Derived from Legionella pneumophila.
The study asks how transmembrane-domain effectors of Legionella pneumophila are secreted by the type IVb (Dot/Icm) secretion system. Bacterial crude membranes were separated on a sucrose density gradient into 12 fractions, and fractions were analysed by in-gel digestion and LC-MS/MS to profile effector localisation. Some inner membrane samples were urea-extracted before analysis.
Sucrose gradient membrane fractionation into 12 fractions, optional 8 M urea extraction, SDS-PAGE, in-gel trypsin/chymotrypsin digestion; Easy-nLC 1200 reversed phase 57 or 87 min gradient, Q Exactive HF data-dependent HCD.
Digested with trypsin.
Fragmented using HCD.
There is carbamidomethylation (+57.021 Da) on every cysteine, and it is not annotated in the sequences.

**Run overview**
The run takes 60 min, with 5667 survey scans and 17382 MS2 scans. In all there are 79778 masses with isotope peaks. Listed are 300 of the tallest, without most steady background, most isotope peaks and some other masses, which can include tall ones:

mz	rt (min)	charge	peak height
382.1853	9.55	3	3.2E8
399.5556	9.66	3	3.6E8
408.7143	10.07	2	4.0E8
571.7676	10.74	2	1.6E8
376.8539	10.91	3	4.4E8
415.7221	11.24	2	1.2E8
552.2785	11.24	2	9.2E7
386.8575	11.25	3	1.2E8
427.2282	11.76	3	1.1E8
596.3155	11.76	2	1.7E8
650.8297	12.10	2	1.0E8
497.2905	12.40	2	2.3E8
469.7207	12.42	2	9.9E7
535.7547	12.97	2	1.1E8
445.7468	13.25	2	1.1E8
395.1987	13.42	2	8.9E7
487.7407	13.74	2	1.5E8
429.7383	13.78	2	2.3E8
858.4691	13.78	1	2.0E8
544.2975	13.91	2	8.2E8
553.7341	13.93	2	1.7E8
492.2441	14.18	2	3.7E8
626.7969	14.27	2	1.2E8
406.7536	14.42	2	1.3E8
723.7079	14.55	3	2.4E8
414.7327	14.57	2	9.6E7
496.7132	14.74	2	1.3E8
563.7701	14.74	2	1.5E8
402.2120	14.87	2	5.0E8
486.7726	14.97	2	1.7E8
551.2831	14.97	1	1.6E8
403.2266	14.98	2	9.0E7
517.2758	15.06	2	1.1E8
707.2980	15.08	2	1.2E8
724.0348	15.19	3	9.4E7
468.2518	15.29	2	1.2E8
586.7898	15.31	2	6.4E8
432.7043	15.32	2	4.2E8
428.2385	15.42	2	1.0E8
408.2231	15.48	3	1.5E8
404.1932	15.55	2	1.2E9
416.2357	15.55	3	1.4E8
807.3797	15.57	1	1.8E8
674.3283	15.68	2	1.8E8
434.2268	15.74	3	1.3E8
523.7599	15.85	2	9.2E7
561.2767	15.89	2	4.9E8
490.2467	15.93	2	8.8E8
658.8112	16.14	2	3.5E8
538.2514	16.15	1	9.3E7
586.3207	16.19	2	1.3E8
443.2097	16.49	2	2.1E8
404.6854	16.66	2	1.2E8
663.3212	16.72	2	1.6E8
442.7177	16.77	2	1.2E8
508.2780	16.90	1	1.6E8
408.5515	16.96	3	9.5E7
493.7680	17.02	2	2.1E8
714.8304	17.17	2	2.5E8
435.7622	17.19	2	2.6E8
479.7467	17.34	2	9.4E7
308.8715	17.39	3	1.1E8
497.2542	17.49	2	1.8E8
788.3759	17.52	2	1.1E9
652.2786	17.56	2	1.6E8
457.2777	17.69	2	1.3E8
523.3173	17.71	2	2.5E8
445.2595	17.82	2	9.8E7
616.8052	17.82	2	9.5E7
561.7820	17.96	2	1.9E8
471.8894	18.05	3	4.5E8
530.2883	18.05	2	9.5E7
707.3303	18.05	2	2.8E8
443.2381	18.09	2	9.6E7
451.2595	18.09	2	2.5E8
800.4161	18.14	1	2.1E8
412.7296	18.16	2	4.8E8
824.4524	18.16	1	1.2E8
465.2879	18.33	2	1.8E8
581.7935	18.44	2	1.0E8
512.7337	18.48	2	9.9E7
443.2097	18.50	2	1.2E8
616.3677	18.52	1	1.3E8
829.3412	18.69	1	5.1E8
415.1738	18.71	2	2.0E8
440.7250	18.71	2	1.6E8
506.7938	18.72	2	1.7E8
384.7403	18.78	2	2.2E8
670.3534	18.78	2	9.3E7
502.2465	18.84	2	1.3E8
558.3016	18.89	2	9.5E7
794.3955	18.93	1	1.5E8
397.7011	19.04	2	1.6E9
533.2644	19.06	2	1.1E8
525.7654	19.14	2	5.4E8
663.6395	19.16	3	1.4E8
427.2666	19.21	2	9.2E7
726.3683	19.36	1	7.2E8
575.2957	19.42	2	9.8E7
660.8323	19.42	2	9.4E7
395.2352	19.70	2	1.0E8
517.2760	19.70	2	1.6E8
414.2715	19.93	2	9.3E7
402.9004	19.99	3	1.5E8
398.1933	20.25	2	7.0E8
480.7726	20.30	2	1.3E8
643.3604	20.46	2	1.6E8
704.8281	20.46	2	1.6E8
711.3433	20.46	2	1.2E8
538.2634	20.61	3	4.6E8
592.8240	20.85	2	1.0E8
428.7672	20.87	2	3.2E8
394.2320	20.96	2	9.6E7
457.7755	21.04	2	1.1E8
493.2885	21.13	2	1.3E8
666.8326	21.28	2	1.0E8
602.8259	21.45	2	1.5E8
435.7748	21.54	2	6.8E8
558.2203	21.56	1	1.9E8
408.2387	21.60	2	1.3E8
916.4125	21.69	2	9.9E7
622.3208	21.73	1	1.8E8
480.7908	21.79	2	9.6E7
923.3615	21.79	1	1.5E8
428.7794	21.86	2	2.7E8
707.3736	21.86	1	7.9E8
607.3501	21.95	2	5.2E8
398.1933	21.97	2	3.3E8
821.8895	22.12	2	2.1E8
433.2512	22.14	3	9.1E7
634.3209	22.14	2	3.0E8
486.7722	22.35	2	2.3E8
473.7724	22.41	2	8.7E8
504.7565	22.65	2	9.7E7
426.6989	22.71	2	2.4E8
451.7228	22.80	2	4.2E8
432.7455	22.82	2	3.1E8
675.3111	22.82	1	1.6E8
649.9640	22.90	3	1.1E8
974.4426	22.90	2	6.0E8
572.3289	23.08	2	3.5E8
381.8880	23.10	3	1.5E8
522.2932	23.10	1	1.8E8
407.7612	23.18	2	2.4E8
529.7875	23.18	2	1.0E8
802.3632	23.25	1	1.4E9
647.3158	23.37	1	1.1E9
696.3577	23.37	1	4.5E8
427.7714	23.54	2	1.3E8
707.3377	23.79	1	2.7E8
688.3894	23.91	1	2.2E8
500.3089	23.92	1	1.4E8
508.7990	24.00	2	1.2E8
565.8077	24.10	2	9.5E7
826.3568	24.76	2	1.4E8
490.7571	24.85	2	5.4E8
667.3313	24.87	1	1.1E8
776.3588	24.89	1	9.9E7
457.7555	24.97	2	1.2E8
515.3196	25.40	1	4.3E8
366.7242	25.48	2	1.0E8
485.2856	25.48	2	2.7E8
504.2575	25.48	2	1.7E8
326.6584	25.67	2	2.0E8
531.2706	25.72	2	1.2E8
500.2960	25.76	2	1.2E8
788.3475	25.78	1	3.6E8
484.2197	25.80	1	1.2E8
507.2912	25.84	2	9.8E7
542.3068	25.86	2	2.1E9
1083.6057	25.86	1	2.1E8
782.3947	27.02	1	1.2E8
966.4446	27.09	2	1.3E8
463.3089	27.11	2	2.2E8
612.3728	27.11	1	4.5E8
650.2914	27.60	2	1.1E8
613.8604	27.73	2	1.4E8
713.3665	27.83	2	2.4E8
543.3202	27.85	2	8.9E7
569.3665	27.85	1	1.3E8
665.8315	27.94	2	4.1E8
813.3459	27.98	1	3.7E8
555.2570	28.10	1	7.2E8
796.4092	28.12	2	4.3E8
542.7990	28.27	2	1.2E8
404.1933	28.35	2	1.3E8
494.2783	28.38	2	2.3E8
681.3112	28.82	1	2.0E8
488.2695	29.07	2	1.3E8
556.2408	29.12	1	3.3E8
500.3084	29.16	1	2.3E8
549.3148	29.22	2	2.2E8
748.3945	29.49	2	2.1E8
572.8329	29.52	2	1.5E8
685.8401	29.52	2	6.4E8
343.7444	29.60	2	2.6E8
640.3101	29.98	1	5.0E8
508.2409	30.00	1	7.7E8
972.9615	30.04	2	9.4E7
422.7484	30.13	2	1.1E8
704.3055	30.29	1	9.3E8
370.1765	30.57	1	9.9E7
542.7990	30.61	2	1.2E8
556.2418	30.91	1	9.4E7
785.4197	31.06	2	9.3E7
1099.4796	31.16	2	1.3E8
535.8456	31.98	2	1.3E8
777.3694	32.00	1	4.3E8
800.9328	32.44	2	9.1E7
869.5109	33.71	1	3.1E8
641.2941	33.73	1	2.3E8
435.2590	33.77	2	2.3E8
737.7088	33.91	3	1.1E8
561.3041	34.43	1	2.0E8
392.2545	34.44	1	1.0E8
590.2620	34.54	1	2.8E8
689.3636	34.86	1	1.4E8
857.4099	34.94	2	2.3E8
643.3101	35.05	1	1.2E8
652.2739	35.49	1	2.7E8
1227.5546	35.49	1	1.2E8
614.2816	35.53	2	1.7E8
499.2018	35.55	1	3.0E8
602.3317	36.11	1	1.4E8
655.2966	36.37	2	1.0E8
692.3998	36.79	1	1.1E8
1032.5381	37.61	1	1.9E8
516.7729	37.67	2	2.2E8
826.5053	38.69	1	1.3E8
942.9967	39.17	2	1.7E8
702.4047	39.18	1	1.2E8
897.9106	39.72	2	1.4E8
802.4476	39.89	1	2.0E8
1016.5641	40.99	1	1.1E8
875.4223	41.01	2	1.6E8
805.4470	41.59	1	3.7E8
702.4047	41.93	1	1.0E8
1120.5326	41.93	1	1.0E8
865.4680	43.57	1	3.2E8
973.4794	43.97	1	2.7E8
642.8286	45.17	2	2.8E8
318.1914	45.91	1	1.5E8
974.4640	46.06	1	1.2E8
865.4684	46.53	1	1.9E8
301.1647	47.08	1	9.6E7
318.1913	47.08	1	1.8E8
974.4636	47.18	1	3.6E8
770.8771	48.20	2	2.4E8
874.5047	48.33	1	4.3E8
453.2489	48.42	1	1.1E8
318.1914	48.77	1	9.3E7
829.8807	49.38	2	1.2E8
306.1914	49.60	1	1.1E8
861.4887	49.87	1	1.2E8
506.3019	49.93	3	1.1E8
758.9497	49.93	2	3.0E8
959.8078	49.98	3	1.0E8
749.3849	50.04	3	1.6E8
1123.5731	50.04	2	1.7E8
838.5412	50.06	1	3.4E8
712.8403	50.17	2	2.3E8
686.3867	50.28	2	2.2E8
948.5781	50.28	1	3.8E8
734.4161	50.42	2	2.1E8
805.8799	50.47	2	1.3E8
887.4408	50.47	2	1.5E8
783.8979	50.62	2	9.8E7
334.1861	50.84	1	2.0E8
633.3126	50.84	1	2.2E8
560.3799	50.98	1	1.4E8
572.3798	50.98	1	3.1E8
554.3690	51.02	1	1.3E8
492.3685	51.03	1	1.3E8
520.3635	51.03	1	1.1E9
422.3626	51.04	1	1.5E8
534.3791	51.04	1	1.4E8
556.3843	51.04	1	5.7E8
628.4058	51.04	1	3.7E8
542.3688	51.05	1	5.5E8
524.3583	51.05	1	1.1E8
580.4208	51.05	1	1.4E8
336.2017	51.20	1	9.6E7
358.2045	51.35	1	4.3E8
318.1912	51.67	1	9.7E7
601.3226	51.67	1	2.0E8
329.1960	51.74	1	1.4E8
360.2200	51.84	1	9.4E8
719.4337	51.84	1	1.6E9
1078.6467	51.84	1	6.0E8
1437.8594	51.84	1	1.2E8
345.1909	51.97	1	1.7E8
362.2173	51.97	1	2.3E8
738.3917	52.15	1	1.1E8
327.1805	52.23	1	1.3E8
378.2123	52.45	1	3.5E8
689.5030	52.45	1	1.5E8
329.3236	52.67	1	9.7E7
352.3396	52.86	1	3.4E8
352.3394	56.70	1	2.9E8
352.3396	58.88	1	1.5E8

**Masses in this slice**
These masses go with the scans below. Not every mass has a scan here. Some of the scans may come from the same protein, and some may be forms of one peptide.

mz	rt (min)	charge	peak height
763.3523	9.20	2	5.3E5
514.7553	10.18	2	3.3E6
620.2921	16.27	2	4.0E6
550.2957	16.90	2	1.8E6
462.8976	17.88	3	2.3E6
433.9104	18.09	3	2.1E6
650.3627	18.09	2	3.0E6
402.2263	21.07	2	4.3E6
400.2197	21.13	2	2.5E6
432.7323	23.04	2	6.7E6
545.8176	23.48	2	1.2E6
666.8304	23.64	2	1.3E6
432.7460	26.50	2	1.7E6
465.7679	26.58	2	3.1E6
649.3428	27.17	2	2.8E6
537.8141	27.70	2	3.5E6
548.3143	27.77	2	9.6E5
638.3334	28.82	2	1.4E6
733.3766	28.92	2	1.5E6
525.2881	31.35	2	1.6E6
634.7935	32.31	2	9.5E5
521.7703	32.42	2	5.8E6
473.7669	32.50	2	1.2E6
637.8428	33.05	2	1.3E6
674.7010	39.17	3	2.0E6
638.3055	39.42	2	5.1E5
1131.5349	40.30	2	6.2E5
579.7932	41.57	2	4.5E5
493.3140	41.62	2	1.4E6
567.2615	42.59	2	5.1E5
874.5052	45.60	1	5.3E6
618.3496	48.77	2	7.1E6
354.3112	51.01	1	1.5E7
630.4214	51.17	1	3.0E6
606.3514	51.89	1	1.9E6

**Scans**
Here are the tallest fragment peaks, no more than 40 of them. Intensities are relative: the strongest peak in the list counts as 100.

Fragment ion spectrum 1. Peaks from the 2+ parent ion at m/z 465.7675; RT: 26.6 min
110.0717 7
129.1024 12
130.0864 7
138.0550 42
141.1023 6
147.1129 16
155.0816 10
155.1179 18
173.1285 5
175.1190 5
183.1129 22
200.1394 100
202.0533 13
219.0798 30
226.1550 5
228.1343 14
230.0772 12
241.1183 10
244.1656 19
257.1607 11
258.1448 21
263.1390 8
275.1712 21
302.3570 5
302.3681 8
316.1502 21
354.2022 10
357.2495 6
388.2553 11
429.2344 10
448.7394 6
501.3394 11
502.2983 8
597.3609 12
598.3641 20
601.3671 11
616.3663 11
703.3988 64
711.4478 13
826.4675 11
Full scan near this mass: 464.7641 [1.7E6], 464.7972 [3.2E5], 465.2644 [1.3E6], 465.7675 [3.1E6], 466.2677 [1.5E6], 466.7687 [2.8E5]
Proposed peptide: NLSDLIQK
How sure: 0.99
Source protein: Alginate O-acetyltransferase (JBJ86_10535, A0AAN5T220)
What each peak is:
- 200.1394: a2+
- 703.3988: y6+
- 316.1502: internal-LSD
- 258.1448: y2-NH3+
- 275.1712: y2+
- 147.1129: y1+
- 228.1343: b2+
- 129.1024: y1-H2O+
- 501.3394: y4+
- 388.2553: y3+
- 616.3663: y5+
- 257.1607: y2-H2O+
- 429.2344: internal-LSDL
- 130.0864: y1-NH3+

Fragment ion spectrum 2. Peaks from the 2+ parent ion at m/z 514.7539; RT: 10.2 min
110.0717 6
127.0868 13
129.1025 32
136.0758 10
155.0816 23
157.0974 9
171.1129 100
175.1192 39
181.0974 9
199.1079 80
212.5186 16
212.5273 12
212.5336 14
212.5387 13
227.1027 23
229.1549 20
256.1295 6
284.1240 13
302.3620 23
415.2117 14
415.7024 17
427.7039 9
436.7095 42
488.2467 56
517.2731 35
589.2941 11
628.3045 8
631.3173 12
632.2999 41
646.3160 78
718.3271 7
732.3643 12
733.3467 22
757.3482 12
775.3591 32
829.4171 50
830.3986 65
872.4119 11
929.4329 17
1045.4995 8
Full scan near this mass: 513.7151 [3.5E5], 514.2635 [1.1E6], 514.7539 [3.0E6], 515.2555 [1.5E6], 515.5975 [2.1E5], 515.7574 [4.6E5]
Proposed peptide: VGPEGTPSER
How sure: 0.99
Source protein: VipA (vipA, Q5ZYI2)
What each peak is:
- 646.3160: y6+
- 488.2467: y4+
- 436.7095: y8++
- 175.1192: y1+
- 129.1025: a2+
- 775.3591: y7+
- 929.4329: y9+
- 284.1240: internal-GPE
- 757.3482: y7-H2O+
- 589.2941: y5+
- 872.4119: y8+
- 427.7039: y8-H2O++
- 157.0974: b2+
- 628.3045: y6-H2O+
- 256.1295: internal-GTP

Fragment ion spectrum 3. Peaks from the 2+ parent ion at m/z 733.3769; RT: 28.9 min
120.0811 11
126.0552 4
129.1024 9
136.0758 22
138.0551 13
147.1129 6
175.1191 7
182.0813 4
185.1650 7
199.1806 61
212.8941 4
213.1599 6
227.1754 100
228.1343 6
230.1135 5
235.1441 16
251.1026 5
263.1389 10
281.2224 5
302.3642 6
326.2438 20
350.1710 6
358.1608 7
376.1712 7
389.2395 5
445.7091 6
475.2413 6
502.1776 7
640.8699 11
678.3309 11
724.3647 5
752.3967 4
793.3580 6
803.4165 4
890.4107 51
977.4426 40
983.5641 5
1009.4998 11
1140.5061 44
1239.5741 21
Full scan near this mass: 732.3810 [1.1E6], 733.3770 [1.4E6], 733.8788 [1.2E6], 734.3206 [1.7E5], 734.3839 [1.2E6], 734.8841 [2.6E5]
Proposed peptide: LLVYSPDSSDLEK
How sure: 0.99
Source protein: VWA domain-containing protein (JBJ86_04025, A0AAN5PF72)
What each peak is:
- 227.1754: b2+
- 199.1806: a2+
- 890.4107: y8+
- 1140.5061: y10+
- 977.4426: y9+
- 136.0758: immonium Y
- 1239.5741: y11+
- 326.2438: b3+
- 235.1441: internal-VY-CO
- 678.3309: y6+
- 263.1389: internal-VY
- 129.1024: y1-H2O+
- 502.1776: internal-PDSSD
- 358.1608: internal-DLE
- 185.1650: internal-LV-CO
- 445.7091: y8++
- 793.3580: y7+
- 147.1129: y1+
- 350.1710: internal-VYS
- 213.1599: internal-LV
- 724.3647: p-H2O++
- 251.1026: internal-YS
- 389.2395: y3+

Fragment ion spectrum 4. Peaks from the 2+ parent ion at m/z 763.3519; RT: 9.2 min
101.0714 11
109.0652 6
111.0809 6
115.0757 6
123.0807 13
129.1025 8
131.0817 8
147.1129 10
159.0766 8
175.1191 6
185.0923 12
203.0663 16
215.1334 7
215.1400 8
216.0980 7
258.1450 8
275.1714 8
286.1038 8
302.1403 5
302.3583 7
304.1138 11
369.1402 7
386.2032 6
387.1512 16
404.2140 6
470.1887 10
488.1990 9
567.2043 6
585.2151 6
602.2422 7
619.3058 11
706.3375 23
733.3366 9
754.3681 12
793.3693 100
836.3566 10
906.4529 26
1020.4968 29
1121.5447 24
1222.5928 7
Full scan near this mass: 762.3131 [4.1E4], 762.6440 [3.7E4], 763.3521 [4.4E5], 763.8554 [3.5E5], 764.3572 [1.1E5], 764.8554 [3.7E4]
Proposed peptide: SDTTTNISSSQEQK
How sure: 0.99
Source protein: Acetyltransferase component of pyruvate dehydrogenase complex (aceF, Q5ZVD7)
What each peak is:
- 793.3693: y7+
- 1020.4968: y9+
- 906.4529: y8+
- 1121.5447: y10+
- 706.3375: y6+
- 387.1512: b4-H2O+
- 203.0663: b2+
- 619.3058: y5+
- 101.0714: immonium Q
- 304.1138: b3+
- 147.1129: y1+
- 488.1990: b5-H2O+
- 733.3366: b7+
- 275.1714: y2+
- 129.1025: y1-H2O+
- 286.1038: b3-H2O+
- 258.1450: y2-NH3+
- 1222.5928: y11+
- 602.2422: b6-H2O+
- 216.0980: internal-TN
- 404.2140: y3+
- 386.2032: y3-H2O+

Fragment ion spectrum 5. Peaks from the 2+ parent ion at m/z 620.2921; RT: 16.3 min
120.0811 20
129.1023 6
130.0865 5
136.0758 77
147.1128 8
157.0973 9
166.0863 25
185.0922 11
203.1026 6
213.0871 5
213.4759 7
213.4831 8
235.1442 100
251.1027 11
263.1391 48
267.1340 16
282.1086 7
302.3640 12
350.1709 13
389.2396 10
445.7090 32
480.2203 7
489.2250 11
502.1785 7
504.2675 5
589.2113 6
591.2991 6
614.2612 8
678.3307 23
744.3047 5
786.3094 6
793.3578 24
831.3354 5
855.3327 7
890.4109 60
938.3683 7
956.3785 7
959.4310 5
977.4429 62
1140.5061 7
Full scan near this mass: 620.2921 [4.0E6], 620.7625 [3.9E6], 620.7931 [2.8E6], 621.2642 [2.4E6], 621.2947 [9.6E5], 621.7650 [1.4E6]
Compared with scan 3, the neutral mass is about 226.17 Da lighter. The peaks in common include that scan's y1+, y3+, y6+, y7+, y8+, y8++, y9+ and y10+.
Proposed peptide: VYSPDSSDLEK
How sure: 0.99
Source protein: VWA domain-containing protein (JBJ86_04025, A0AAN5PF72)
What each peak is:
- 235.1442: a2+
- 136.0758: immonium Y
- 977.4429: y9+
- 890.4109: y8+
- 263.1391: b2+
- 445.7090: y8++
- 793.3578: y7+
- 678.3307: y6+
- 350.1709: b3+
- 251.1027: internal-YS
- 185.0922: internal-SP
- 489.2250: y9++
- 389.2396: y3+
- 157.0973: internal-SP-CO
- 147.1128: y1+
- 1140.5061: y10+
- 480.2203: y9-H2O++
- 502.1785: internal-PDSSD
- 591.2991: y5+
- 129.1023: y1-H2O+
- 213.0871: internal-PD
- 959.4310: y9-H2O+
- 130.0865: y1-NH3+
- 504.2675: y4+

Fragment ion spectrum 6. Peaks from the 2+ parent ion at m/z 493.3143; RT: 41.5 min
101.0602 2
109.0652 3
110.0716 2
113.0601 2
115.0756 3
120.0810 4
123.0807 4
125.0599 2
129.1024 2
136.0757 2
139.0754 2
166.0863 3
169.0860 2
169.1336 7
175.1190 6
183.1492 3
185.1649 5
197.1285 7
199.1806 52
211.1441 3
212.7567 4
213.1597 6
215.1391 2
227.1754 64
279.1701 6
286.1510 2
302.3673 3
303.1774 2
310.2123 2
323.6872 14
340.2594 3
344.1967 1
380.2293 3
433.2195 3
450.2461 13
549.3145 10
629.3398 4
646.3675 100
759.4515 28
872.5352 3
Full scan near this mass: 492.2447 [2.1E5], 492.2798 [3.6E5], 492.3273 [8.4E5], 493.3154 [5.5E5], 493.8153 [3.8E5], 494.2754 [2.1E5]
Proposed peptide: LLLPVFQR
How sure: 0.99
Source protein: VWA domain-containing protein (JBJ86_04025, A0AAN5PF72)
What each peak is:
- 646.3675: y5+
- 227.1754: b2+
- 199.1806: a2+
- 759.4515: y6+
- 323.6872: y5++
- 450.2461: y3+
- 549.3145: y4+
- 197.1285: internal-PV
- 169.1336: internal-PV-CO
- 175.1190: y1+
- 120.0810: immonium F
- 629.3398: y5-NH3+
- 183.1492: internal-LP-CO
- 872.5352: y7+
- 433.2195: y3-NH3+
- 211.1441: internal-LP
- 340.2594: b3+
- 380.2293: y6++
- 286.1510: y2-NH3+
- 310.2123: internal-LPV
- 303.1774: y2+
- 344.1967: internal-PVF

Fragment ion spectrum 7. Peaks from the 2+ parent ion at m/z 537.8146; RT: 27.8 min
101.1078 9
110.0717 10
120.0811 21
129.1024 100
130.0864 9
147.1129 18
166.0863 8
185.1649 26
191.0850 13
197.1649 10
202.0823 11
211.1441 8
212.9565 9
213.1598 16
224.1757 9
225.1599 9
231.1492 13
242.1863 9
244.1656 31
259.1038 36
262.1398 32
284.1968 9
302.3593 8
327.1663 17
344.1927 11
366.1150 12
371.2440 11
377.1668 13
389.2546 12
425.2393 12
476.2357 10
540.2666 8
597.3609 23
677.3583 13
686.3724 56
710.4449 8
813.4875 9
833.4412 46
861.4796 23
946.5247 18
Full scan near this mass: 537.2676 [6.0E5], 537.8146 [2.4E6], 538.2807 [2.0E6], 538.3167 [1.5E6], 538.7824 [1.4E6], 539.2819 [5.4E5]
Proposed peptide: KLFPLVDDK
How sure: 0.99
Source protein: Alpha-L-glutamate ligase-like protein (JBJ86_11820, A0AAN5PKK7)
What each peak is:
- 129.1024: y1-H2O+
- 686.3724: y6+
- 833.4412: y7+
- 262.1398: y2+
- 185.1649: internal-LV-CO
- 120.0811: immonium F
- 147.1129: y1+
- 946.5247: y8+
- 213.1598: internal-LV
- 377.1668: y3+
- 425.2393: internal-PLVD
- 389.2546: b3+
- 371.2440: b3-H2O+
- 476.2357: y4+
- 130.0864: y1-NH3+
- 813.4875: b7+
- 224.1757: b2-H2O+
- 101.1078: a1+
- 225.1599: b2-NH3+
- 242.1863: b2+
- 540.2666: internal-PLVDD
- 211.1441: internal-PL

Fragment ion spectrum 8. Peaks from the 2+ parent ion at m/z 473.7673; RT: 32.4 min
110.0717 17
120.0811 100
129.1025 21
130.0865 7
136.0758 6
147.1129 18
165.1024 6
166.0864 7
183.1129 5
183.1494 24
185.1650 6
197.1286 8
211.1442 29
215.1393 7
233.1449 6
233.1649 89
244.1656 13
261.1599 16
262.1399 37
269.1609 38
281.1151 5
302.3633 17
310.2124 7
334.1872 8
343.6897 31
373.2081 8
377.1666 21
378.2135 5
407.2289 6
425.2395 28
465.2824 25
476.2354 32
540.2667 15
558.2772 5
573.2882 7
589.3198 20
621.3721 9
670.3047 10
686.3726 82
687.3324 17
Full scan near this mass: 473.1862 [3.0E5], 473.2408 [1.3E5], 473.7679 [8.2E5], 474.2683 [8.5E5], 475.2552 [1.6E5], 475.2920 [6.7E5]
Against scan 7, the neutral mass is about 128.09 Da lighter. Shared peaks include scan 7's y1+, y2+, y3+, y4+ and y6+. Moved by the same mass: that scan's b3+ to 261.1599 (b2+ here).
Proposed peptide: LFPLVDDK
How sure: 0.99
Source protein: Alpha-L-glutamate ligase-like protein (JBJ86_11820, A0AAN5PKK7)
What each peak is:
- 120.0811: immonium F
- 233.1649: a2+
- 686.3726: y6+
- 262.1399: y2+
- 476.2354: y4+
- 343.6897: y6++
- 211.1442: internal-PL
- 425.2395: internal-PLVD
- 183.1494: internal-PL-CO
- 129.1025: y1-H2O+
- 377.1666: y3+
- 589.3198: y5+
- 147.1129: y1+
- 261.1599: b2+
- 540.2667: internal-PLVDD
- 310.2124: internal-PLV
- 130.0865: y1-NH3+

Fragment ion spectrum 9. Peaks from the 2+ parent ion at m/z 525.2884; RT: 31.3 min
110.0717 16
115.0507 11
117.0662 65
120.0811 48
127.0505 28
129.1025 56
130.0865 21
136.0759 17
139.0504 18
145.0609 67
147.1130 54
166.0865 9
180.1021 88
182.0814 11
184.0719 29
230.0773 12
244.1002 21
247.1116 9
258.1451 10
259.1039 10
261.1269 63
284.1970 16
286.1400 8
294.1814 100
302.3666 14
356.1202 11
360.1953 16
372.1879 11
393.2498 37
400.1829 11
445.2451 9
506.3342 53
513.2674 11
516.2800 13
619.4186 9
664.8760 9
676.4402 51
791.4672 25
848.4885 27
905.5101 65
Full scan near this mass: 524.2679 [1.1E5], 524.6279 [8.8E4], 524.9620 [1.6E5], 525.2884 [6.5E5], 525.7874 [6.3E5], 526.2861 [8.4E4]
Proposed peptide: GSGGDGILVFK
How sure: 0.99
Source protein: Alpha-L-glutamate ligase-like protein (JBJ86_11820, A0AAN5PKK7)
What each peak is:
- 294.1814: y2+
- 145.0609: b2+
- 117.0662: a2+
- 905.5101: y9+
- 129.1025: y1-H2O+
- 147.1130: y1+
- 506.3342: y4+
- 676.4402: y6+
- 120.0811: immonium F
- 393.2498: y3+
- 184.0719: b3-H2O+
- 127.0505: b2-H2O+
- 848.4885: y8+
- 791.4672: y7+
- 130.0865: y1-NH3+
- 284.1970: internal-GIL
- 516.2800: p-H2O++
- 230.0773: internal-GGD
- 115.0507: internal-GG
- 356.1202: b5-H2O+
- 259.1039: b4+
- 619.4186: y5+
- 286.1400: internal-DGI

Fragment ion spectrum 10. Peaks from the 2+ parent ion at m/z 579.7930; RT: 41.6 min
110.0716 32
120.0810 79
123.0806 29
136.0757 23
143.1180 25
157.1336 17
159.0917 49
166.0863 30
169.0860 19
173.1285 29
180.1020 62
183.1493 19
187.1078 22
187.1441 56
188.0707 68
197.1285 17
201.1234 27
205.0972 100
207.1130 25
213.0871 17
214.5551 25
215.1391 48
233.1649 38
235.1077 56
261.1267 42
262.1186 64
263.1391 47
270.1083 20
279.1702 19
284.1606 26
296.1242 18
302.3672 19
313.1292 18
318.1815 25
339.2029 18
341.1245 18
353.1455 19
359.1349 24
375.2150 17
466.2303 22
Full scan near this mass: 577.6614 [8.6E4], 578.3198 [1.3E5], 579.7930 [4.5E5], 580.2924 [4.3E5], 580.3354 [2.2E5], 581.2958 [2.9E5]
Proposed peptide: IGPDTISVNGW
How sure: 0.60
Source protein: Alginate O-acetyltransferase (JBJ86_10535, A0AAN5T220), if the peptide is right
What each peak is:
- 205.0972: y1+
- 262.1186: y2+
- 159.0917: immonium W
- 143.1180: a2+
- 359.1349: y3-NH3+
- 466.2303: b5-H2O+
- 270.1083: internal-GPD

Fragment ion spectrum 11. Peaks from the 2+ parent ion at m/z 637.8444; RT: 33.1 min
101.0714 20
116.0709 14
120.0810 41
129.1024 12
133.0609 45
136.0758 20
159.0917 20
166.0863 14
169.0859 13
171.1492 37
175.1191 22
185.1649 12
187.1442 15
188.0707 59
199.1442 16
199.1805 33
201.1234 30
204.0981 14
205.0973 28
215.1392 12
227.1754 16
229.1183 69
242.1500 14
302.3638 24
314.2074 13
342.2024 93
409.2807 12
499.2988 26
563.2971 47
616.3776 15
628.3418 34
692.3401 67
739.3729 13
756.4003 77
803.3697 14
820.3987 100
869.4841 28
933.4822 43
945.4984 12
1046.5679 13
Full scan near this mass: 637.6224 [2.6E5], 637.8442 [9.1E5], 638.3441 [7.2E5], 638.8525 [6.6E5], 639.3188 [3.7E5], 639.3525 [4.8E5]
Proposed peptide: LDLLQEGM(ox)LAR
How sure: 0.99
Source protein: Alginate O-acetyltransferase (JBJ86_10535, A0AAN5T220)
What each peak is:
- 820.3987: y7+
- 342.2024: b3+
- 756.4003: y7-CH4SO+
- 229.1183: b2+
- 692.3401: y6+
- 563.2971: y5+
- 933.4822: y8+
- 628.3418: y6-CH4SO+
- 199.1805: internal-LL-CO
- 201.1234: a2+
- 869.4841: y8-CH4SO+
- 499.2988: y5-CH4SO+
- 175.1191: y1+
- 101.0714: immonium Q
- 227.1754: internal-LL
- 242.1500: internal-LQ
- 803.3697: y7-NH3+
- 1046.5679: y9+
- 314.2074: a3+

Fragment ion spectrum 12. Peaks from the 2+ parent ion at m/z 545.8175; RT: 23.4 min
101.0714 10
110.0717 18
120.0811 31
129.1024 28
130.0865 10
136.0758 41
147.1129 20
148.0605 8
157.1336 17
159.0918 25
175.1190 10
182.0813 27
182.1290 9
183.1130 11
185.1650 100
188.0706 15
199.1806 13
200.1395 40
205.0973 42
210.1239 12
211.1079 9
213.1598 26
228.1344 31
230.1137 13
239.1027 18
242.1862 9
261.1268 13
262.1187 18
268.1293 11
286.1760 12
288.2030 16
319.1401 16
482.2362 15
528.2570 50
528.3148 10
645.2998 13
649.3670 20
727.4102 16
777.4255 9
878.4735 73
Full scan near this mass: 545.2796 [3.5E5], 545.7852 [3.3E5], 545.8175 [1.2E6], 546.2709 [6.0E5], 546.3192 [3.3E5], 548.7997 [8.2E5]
Proposed peptide: LVTQNQFLK
How sure: 0.99
Source protein: VipA (vipA, Q5ZYI2)
What each peak is:
- 185.1650: a2+
- 878.4735: y7+
- 120.0811: immonium F
- 129.1024: y1-H2O+
- 213.1598: b2+
- 649.3670: y5+
- 147.1129: y1+
- 130.0865: y1-NH3+
- 101.0714: immonium Q
- 777.4255: y6+
- 242.1862: y2-H2O+

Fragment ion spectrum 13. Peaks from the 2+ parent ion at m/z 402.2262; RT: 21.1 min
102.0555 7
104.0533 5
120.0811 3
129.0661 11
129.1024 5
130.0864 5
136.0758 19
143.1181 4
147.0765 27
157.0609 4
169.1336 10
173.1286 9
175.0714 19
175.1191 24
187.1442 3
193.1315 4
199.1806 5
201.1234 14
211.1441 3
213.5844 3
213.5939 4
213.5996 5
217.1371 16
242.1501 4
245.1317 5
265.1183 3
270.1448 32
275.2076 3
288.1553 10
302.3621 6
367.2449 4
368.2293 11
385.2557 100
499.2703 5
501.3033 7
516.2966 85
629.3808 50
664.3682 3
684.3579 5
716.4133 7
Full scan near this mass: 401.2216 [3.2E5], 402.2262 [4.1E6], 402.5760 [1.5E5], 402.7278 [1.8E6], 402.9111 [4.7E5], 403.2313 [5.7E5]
Proposed peptide: SSIMPIR
How sure: 0.99
Source protein: VWA domain-containing protein (JBJ86_04025, A0AAN5PF72)
What each peak is:
- 385.2557: y3+
- 516.2966: y4+
- 629.3808: y5+
- 270.1448: b3-H2O+
- 147.0765: a2+
- 175.1191: y1+
- 175.0714: b2+
- 217.1371: internal-IM-CO
- 201.1234: internal-SI
- 368.2293: y3-NH3+
- 288.1553: b3+
- 173.1286: internal-SI-CO
- 716.4133: y6+
- 499.2703: y4-NH3+
- 245.1317: internal-IM
- 104.0533: immonium M
- 367.2449: y3-H2O+
- 157.0609: b2-H2O+
- 211.1441: internal-PI

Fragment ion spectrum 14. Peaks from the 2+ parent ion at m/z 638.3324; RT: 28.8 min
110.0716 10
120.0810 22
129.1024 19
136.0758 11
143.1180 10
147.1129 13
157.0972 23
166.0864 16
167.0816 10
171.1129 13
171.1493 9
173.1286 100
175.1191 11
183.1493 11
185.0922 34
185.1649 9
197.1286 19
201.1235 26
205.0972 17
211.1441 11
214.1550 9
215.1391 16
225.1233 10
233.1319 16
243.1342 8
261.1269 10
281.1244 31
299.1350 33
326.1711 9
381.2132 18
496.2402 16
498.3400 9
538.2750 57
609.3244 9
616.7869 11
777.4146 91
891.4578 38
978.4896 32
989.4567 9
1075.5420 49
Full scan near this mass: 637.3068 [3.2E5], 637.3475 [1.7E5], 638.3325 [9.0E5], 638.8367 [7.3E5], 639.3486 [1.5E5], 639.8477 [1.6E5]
Proposed peptide: SLPSNPAIDFSK
How sure: 0.99
Source protein: Acetyltransferase component of pyruvate dehydrogenase complex (aceF, Q5ZVD7)
What each peak is:
- 173.1286: a2+
- 777.4146: y7+
- 538.2750: y10++
- 1075.5420: y10+
- 891.4578: y8+
- 185.0922: internal-PS
- 299.1350: internal-PSN
- 978.4896: y9+
- 281.1244: internal-PSN-H2O
- 201.1235: b2+
- 157.0972: internal-PS-CO
- 120.0810: immonium F
- 129.1024: y1-H2O+
- 381.2132: y3+
- 496.2402: y4+
- 147.1129: y1+
- 183.1493: internal-LP-CO
- 211.1441: internal-LP
- 167.0816: internal-PS-H2O
- 609.3244: y5+

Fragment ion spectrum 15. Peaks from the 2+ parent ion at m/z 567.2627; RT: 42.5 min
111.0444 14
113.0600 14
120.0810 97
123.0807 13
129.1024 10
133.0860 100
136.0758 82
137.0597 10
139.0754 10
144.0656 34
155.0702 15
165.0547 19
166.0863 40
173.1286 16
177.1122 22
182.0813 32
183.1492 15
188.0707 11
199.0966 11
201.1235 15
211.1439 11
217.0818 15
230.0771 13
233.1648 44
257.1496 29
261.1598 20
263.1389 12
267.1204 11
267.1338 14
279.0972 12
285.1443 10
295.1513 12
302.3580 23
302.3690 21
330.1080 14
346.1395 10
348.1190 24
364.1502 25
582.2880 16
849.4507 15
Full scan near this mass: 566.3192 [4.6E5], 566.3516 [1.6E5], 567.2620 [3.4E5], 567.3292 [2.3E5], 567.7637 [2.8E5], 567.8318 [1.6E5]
Proposed peptide: LFSEFVDNY
How sure: 0.45
Source protein: VipA (vipA, Q5ZYI2), if the peptide is right
What each peak is:
- 120.0810: immonium F
- 136.0758: immonium Y
- 233.1648: a2+
- 182.0813: y1+
- 364.1502: internal-FSE
- 261.1598: b2+
- 279.0972: y2-NH3+
- 346.1395: internal-FSE-H2O

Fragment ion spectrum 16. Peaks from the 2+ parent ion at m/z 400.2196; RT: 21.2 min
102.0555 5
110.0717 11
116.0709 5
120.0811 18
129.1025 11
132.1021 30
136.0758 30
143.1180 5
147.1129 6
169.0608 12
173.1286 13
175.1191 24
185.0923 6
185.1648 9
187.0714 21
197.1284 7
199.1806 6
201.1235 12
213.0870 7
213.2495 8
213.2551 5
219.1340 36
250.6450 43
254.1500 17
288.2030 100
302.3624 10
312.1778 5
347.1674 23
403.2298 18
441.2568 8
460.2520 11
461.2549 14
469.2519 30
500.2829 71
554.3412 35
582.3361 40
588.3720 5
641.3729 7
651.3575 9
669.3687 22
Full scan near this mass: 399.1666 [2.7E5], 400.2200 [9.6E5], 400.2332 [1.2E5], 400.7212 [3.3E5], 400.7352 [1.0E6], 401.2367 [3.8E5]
Proposed peptide: EGIPDIR
How sure: 0.98
Source protein: Alpha-L-glutamate ligase-like protein (JBJ86_11820, A0AAN5PKK7)
What each peak is:
- 288.2030: y2+
- 500.2829: y4+
- 250.6450: y4++
- 175.1191: y1+
- 187.0714: b2+
- 403.2298: y3+
- 169.0608: b2-H2O+
- 102.0555: a1+

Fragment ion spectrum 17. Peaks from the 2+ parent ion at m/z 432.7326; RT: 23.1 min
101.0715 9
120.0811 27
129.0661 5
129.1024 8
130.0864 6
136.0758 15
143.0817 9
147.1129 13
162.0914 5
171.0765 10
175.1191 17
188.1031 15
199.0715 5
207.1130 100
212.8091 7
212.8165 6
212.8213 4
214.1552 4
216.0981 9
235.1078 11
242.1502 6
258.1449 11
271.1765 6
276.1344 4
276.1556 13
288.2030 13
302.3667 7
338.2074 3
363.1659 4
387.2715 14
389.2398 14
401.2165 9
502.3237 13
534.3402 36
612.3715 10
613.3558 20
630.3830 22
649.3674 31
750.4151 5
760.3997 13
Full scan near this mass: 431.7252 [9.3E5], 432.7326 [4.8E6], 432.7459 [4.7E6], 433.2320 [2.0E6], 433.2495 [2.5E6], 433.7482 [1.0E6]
Proposed peptide: NTDFVLR
How sure: 0.99
Source protein: Alpha-L-glutamate ligase-like protein (JBJ86_11820, A0AAN5PKK7)
What each peak is:
- 534.3402: y4+
- 649.3674: y5+
- 120.0811: immonium F
- 175.1191: y1+
- 188.1031: a2+
- 387.2715: y3+
- 288.2030: y2+
- 216.0981: b2+
- 271.1765: y2-NH3+
- 750.4151: y6+
- 199.0715: b2-NH3+
Likely also present: SFQIIEK (2+, m/z 432.75): y1+ 147.1129, b2+ 235.1078, y2+ 276.1556, b3+ 363.1659, y3+ 389.2398, y4+ 502.3237, y5+ 630.3830

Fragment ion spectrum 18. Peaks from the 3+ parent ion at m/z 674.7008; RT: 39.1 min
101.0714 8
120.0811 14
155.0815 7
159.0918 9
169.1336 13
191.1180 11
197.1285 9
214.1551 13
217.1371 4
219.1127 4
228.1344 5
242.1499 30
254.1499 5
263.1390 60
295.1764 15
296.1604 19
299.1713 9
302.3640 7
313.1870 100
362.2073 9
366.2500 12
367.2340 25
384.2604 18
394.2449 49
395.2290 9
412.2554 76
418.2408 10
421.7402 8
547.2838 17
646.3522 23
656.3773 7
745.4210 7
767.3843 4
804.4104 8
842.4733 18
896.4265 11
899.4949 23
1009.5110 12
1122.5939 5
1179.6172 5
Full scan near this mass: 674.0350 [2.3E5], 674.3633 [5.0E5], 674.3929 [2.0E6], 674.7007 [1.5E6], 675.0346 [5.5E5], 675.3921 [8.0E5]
Proposed peptide: no confident match

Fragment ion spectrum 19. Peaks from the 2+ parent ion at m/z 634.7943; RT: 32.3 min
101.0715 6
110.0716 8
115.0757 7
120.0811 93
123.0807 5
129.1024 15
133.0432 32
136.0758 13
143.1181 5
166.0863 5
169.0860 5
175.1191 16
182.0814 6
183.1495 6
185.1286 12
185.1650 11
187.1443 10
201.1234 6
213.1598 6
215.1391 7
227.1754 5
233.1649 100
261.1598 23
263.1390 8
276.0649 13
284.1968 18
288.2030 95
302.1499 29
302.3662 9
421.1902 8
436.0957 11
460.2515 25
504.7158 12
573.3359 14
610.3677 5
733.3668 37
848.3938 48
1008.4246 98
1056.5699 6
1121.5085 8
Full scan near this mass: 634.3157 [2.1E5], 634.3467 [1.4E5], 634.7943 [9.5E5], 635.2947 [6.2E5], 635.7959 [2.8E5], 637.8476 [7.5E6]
Proposed peptide: FLCDCLGDIR
How sure: 0.99
Source protein: Acetyltransferase component of pyruvate dehydrogenase complex (aceF, Q5ZVD7)
What each peak is:
- 233.1649: a2+
- 1008.4246: y8+
- 288.2030: y2+
- 120.0811: immonium F
- 848.3938: y7+
- 733.3668: y6+
- 133.0432: immonium C(cam)
- 460.2515: y4+
- 261.1598: b2+
- 175.1191: y1+
- 573.3359: y5+
- 276.0649: internal-CD
- 504.7158: y8++
- 436.0957: internal-CDC
- 421.1902: b3+
- 1121.5085: y9+

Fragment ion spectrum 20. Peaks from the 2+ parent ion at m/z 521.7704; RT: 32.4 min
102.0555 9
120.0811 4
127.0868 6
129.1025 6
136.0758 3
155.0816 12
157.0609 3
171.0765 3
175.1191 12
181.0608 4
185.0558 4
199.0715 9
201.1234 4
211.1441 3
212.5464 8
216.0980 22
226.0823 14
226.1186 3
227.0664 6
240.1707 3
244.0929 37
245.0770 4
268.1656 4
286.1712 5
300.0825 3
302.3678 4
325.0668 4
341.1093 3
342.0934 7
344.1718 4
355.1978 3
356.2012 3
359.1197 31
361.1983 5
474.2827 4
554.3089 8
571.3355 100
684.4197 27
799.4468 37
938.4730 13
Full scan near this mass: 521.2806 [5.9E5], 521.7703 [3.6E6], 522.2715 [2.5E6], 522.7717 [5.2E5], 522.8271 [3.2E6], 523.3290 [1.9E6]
Proposed peptide: NEDIPLWR
How sure: 0.99
Source protein: VWA domain-containing protein (JBJ86_04025, A0AAN5PF72)
What each peak is:
- 571.3355: y4+
- 244.0929: b2+
- 799.4468: y6+
- 359.1197: b3+
- 684.4197: y5+
- 216.0980: a2+
- 226.0823: b2-H2O+
- 175.1191: y1+
- 102.0555: immonium E
- 554.3089: y4-NH3+
- 342.0934: b3-NH3+
- 227.0664: b2-NH3+
- 361.1983: y2+
- 286.1712: y4++
- 344.1718: y2-NH3+
- 474.2827: y3+
- 245.0770: internal-ED
- 211.1441: internal-IP
- 341.1093: b3-H2O+

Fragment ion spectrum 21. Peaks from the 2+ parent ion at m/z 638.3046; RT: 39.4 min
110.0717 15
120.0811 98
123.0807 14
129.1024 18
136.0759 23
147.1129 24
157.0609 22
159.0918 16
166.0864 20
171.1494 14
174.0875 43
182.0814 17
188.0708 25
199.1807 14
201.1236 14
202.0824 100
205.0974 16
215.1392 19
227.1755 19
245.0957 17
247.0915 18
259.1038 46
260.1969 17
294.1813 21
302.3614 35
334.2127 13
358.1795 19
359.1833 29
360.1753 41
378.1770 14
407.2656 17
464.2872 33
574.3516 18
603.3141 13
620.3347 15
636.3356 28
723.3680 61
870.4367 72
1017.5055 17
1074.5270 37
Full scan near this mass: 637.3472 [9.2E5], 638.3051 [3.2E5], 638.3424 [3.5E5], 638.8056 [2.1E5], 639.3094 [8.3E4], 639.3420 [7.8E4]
Proposed peptide: NSGFFSGDGFLK
How sure: 0.99
Source protein: VipA (vipA, Q5ZYI2)
What each peak is:
- 202.0824: b2+
- 120.0811: immonium F
- 870.4367: y8+
- 723.3680: y7+
- 259.1038: b3+
- 174.0875: a2+
- 1074.5270: y10+
- 464.2872: y4+
- 636.3356: y6+
- 147.1129: y1+
- 129.1024: y1-H2O+
- 260.1969: y2+
- 407.2656: y3+
- 1017.5055: y9+
- 205.0974: internal-GF

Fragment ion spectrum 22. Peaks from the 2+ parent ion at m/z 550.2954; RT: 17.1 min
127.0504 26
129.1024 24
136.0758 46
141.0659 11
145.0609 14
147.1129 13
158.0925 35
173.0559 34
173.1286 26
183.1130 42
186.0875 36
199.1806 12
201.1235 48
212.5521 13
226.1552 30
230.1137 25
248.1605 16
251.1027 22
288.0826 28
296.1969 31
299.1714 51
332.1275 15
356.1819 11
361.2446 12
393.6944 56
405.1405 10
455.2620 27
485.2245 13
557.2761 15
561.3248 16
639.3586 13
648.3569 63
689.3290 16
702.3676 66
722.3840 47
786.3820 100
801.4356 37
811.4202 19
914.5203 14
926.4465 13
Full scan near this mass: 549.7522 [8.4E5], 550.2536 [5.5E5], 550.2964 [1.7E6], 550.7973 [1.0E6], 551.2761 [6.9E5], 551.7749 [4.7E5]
Proposed peptide: VTIPSM(ox)PKPN
How sure: 0.99
Source protein: VipA (vipA, Q5ZYI2)
What each peak is:
- 786.3820: y7+
- 393.6944: y7++
- 201.1235: b2+
- 722.3840: y7-CH4SO+
- 183.1130: b2-H2O+
- 296.1969: b3-H2O+
- 455.2620: y4+
- 173.1286: a2+
- 230.1137: y2+
- 689.3290: y6+
- 332.1275: internal-PSM(ox)
- 557.2761: internal-PSM(ox)PK

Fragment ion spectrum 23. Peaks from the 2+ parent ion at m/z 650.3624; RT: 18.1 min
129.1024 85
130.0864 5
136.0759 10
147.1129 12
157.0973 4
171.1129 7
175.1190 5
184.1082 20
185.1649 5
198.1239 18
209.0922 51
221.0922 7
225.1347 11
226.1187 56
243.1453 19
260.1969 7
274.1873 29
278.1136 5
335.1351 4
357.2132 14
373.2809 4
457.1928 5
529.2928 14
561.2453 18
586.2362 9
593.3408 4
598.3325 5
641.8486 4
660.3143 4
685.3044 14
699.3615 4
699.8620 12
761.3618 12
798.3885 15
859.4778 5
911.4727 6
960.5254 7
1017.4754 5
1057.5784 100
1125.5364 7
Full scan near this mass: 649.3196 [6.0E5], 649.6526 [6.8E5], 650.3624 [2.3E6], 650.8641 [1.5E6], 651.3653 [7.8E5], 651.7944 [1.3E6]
Proposed peptide: NKPTEEEVLLK
How sure: 0.99
Source protein: Alginate O-acetyltransferase (JBJ86_10535, A0AAN5T220)
What each peak is:
- 1057.5784: y9+
- 129.1024: y1-H2O+
- 226.1187: b2-NH3+
- 243.1453: b2+
- 529.2928: y9++
- 685.3044: internal-PTEEEV
- 147.1129: y1+
- 225.1347: b2-H2O+
- 586.2362: internal-PTEEE
- 960.5254: y8+
- 260.1969: y2+
- 859.4778: y7+
- 457.1928: internal-PTEE
- 130.0864: y1-NH3+
- 373.2809: y3+
- 641.8486: p-NH3++
- 593.3408: y10++

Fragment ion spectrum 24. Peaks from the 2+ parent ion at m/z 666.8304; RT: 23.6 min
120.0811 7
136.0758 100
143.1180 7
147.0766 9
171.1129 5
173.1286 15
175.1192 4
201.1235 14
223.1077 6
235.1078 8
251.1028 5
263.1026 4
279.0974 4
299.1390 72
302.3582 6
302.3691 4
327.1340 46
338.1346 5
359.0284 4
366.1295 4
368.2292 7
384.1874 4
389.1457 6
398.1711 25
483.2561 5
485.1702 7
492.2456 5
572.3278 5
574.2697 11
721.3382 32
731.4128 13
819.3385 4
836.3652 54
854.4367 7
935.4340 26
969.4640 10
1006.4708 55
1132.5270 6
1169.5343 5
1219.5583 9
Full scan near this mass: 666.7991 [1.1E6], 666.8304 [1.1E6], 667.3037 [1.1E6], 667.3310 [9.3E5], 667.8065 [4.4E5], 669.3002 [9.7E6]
Proposed peptide: ISYDTQEQHVL
How sure: 0.80
Source protein: Organic solvent tolerance-like N-terminal domain-containing protein (lpg0837, Q5ZX95), if the peptide is right
What each peak is:
- 136.0758: immonium Y
- 173.1286: a2+
- 201.1235: b2+
- 969.4640: y8+
- 1219.5583: y10+
- 854.4367: y7+
- 368.2292: y3+
- 1132.5270: y9+
- 366.1295: internal-SYD

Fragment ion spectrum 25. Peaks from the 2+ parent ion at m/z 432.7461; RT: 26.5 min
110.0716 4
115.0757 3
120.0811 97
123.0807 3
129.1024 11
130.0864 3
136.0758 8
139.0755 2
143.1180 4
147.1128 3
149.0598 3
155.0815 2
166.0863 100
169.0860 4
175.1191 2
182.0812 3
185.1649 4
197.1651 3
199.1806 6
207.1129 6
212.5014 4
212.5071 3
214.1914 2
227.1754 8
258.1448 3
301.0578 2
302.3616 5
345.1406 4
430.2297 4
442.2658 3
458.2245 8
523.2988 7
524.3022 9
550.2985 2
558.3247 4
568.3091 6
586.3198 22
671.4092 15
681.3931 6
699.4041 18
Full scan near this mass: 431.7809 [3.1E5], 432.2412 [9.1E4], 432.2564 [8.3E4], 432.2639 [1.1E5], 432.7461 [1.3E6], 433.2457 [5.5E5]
Proposed peptide: KLAESGIF
How sure: 0.55
Source protein: VWA domain-containing protein (JBJ86_04025, A0AAN5PF72), if the peptide is right
What each peak is:
- 166.0863: y1+
- 120.0811: immonium F
- 586.3198: b6+
- 699.4041: b7+
- 671.4092: a7+
- 568.3091: b6-H2O+
- 681.3931: b7-H2O+
- 558.3247: a6+
- 345.1406: internal-AESG
- 258.1448: internal-SGI
- 442.2658: b4+
- 214.1914: a2+

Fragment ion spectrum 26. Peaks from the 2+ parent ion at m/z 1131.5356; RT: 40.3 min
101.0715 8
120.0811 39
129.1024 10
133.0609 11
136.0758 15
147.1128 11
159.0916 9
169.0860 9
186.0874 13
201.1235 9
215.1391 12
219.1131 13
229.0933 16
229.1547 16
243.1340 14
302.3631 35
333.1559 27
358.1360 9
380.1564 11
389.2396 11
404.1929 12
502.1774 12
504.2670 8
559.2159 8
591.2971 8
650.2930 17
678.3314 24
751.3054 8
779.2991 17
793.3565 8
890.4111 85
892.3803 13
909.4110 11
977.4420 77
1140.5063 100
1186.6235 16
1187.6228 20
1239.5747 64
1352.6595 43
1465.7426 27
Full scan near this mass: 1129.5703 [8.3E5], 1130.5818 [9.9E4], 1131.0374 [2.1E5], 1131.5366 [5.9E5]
Proposed peptide: FANAGDGYLLVYSPDSSDLEK with an M+1 precursor
How sure: 0.99
Source protein: VWA domain-containing protein (JBJ86_04025, A0AAN5PF72)
What each peak is:
- 1140.5063: y10+
- 890.4111: y8+
- 977.4420: y9+
- 1239.5747: y11+
- 1352.6595: y12+
- 120.0811: immonium F
- 333.1559: b3+
- 1465.7426: y13+
- 678.3314: y6+
- 779.2991: b8-NH3+
- 136.0758: immonium Y
- 243.1340: internal-LE
- 186.0874: internal-AN
- 219.1131: b2+
- 892.3803: b9-NH3+
- 502.1774: internal-PDSSD
- 215.1391: internal-LE-CO
- 404.1929: b4+
- 389.2396: y3+
- 909.4110: b9+
- 147.1128: y1+
- 129.1024: y1-H2O+
- 358.1360: internal-NAGD
- 504.2670: y4+
- 559.2159: b6-NH3+
- 793.3565: y7+
- 591.2971: y5+

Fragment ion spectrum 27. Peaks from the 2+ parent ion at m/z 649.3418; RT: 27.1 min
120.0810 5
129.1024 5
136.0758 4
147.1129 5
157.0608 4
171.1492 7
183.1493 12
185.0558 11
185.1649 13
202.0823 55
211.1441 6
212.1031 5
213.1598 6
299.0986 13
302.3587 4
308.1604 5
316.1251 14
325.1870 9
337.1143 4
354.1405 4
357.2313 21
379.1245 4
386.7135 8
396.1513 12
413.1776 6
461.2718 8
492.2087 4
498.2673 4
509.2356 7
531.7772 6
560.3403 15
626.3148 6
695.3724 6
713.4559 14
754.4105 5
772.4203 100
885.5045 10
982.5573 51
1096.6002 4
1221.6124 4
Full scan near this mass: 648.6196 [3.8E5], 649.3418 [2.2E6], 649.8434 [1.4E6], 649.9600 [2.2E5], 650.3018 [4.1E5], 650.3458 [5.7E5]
Proposed peptide: SNNPLPDVSNLK
How sure: 0.99
Source protein: Alginate O-acetyltransferase (JBJ86_10535, A0AAN5T220)
What each peak is:
- 772.4203: y7+
- 202.0823: b2+
- 982.5573: y9+
- 560.3403: y5+
- 316.1251: b3+
- 299.0986: b3-NH3+
- 396.1513: b4-NH3+
- 183.1493: internal-PL-CO
- 185.0558: b2-NH3+
- 885.5045: y8+
- 325.1870: internal-NPL
- 386.7135: y7++
- 461.2718: y4+
- 509.2356: b5-NH3+
- 413.1776: b4+
- 626.3148: internal-PDVSNL
- 211.1441: internal-PL
- 129.1024: y1-H2O+
- 212.1031: internal-NP
- 147.1129: y1+
- 754.4105: y7-H2O+
- 1096.6002: y10+

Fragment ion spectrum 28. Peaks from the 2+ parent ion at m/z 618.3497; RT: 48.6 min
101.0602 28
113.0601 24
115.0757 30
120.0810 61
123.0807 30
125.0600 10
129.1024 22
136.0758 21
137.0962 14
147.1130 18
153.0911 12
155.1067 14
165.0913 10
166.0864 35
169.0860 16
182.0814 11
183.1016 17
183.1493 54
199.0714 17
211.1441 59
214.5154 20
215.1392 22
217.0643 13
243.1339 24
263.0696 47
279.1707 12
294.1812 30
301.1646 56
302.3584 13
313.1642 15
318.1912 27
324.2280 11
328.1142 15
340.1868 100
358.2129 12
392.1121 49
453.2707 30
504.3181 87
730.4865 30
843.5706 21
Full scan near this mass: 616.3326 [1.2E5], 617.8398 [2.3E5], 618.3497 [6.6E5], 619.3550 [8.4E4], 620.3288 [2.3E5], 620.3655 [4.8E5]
Proposed peptide: unassigned

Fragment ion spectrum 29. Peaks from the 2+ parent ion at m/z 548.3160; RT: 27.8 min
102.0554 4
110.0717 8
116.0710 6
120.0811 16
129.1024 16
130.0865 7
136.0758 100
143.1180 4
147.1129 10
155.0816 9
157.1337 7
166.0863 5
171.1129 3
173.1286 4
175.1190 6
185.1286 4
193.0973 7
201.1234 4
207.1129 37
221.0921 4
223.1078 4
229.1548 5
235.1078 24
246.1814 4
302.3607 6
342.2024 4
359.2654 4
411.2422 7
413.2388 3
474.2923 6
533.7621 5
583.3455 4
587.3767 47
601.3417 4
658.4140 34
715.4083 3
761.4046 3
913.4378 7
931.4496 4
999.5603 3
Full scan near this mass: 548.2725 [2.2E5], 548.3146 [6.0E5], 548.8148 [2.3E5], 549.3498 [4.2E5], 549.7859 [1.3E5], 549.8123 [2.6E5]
Proposed peptide: PGLNIQIANR
How sure: 0.35
Source protein: Alpha-L-glutamate ligase-like protein (JBJ86_11820, A0AAN5PKK7), if the peptide is right
What each peak is:
- 155.0816: b2+
- 175.1190: y1+
- 601.3417: y5+

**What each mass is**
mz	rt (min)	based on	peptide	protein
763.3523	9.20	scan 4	SDTTTNISSSQEQK	aceF
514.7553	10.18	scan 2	VGPEGTPSER	vipA
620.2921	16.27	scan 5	VYSPDSSDLEK	VWA domain-containing protein (A0AAN5PF72)
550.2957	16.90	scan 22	VTIPSM(ox)PKPN	vipA
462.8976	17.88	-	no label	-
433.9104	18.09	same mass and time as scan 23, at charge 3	NKPTEEEVLLK	Alginate O-acetyltransferase (A0AAN5T220)
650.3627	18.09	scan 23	NKPTEEEVLLK	Alginate O-acetyltransferase (A0AAN5T220)
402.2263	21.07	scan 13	SSIMPIR	VWA domain-containing protein (A0AAN5PF72)
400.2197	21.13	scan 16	EGIPDIR	Alpha-L-glutamate ligase-like protein (A0AAN5PKK7)
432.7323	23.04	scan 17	NTDFVLR	Alpha-L-glutamate ligase-like protein (A0AAN5PKK7)
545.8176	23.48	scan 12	LVTQNQFLK	vipA
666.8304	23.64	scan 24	ISYDTQEQHVL (uncertain)	Organic solvent tolerance-like N-terminal domain-containing protein (Q5ZX95), if the peptide is right
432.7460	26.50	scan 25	KLAESGIF (uncertain)	VWA domain-containing protein (A0AAN5PF72), if the peptide is right
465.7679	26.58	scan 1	NLSDLIQK	Alginate O-acetyltransferase (A0AAN5T220)
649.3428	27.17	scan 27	SNNPLPDVSNLK	Alginate O-acetyltransferase (A0AAN5T220)
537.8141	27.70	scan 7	KLFPLVDDK	Alpha-L-glutamate ligase-like protein (A0AAN5PKK7)
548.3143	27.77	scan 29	PGLNIQIANR (only a guess)	Alpha-L-glutamate ligase-like protein (A0AAN5PKK7), if the peptide is right
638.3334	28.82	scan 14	SLPSNPAIDFSK	aceF
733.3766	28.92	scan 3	LLVYSPDSSDLEK	VWA domain-containing protein (A0AAN5PF72)
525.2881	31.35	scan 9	GSGGDGILVFK	Alpha-L-glutamate ligase-like protein (A0AAN5PKK7)
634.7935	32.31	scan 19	FLCDCLGDIR	aceF
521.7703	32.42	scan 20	NEDIPLWR	VWA domain-containing protein (A0AAN5PF72)
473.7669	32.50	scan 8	LFPLVDDK	Alpha-L-glutamate ligase-like protein (A0AAN5PKK7)
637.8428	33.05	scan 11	LDLLQEGM(ox)LAR	Alginate O-acetyltransferase (A0AAN5T220)
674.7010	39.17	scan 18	no label	-
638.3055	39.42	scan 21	NSGFFSGDGFLK	vipA
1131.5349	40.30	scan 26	FANAGDGYLLVYSPDSSDLEK with an M+1 precursor	VWA domain-containing protein (A0AAN5PF72)
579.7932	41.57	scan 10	IGPDTISVNGW (uncertain)	Alginate O-acetyltransferase (A0AAN5T220), if the peptide is right
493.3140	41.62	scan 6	LLLPVFQR	VWA domain-containing protein (A0AAN5PF72)
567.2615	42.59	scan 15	LFSEFVDNY (only a guess)	vipA, if the peptide is right
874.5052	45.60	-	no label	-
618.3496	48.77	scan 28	no label	-
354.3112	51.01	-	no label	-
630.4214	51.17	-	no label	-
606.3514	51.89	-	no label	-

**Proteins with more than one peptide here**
- Scans 1, 11, 23 and 27: 4 peptides of Alginate O-acetyltransferase (JBJ86_10535, A0AAN5T220). These scans cover residues 124-134, 181-191, 275-286 and 363-370 of its 519 residues. Scan 10 may belong here too.
- Scans 2, 12, 21 and 22: 4 peptides of VipA (vipA, Q5ZYI2). These scans cover residues 121-130, 174-182, 297-306 and 314-325 of its 352 residues. Scan 15 may belong here too.
- Scans 3, 5, 6, 13, 20 and 26: 6 peptides of VWA domain-containing protein (JBJ86_04025, A0AAN5PF72). These scans cover residues 221-227, 239-259, 275-282 and 295-302 of its 310 residues. Scan 25 may belong here too.
- Scans 4, 14 and 19: 3 peptides of Acetyltransferase component of pyruvate dehydrogenase complex (aceF, Q5ZVD7). These scans cover residues 85-98, 307-318 and 537-546 of its 550 residues.
- Scans 7, 8, 9, 16 and 17: 5 peptides of Alpha-L-glutamate ligase-like protein (JBJ86_11820, A0AAN5PKK7). These scans cover residues 20-26, 31-39, 86-96 and 155-161 of its 315 residues. Scan 29 may belong here too.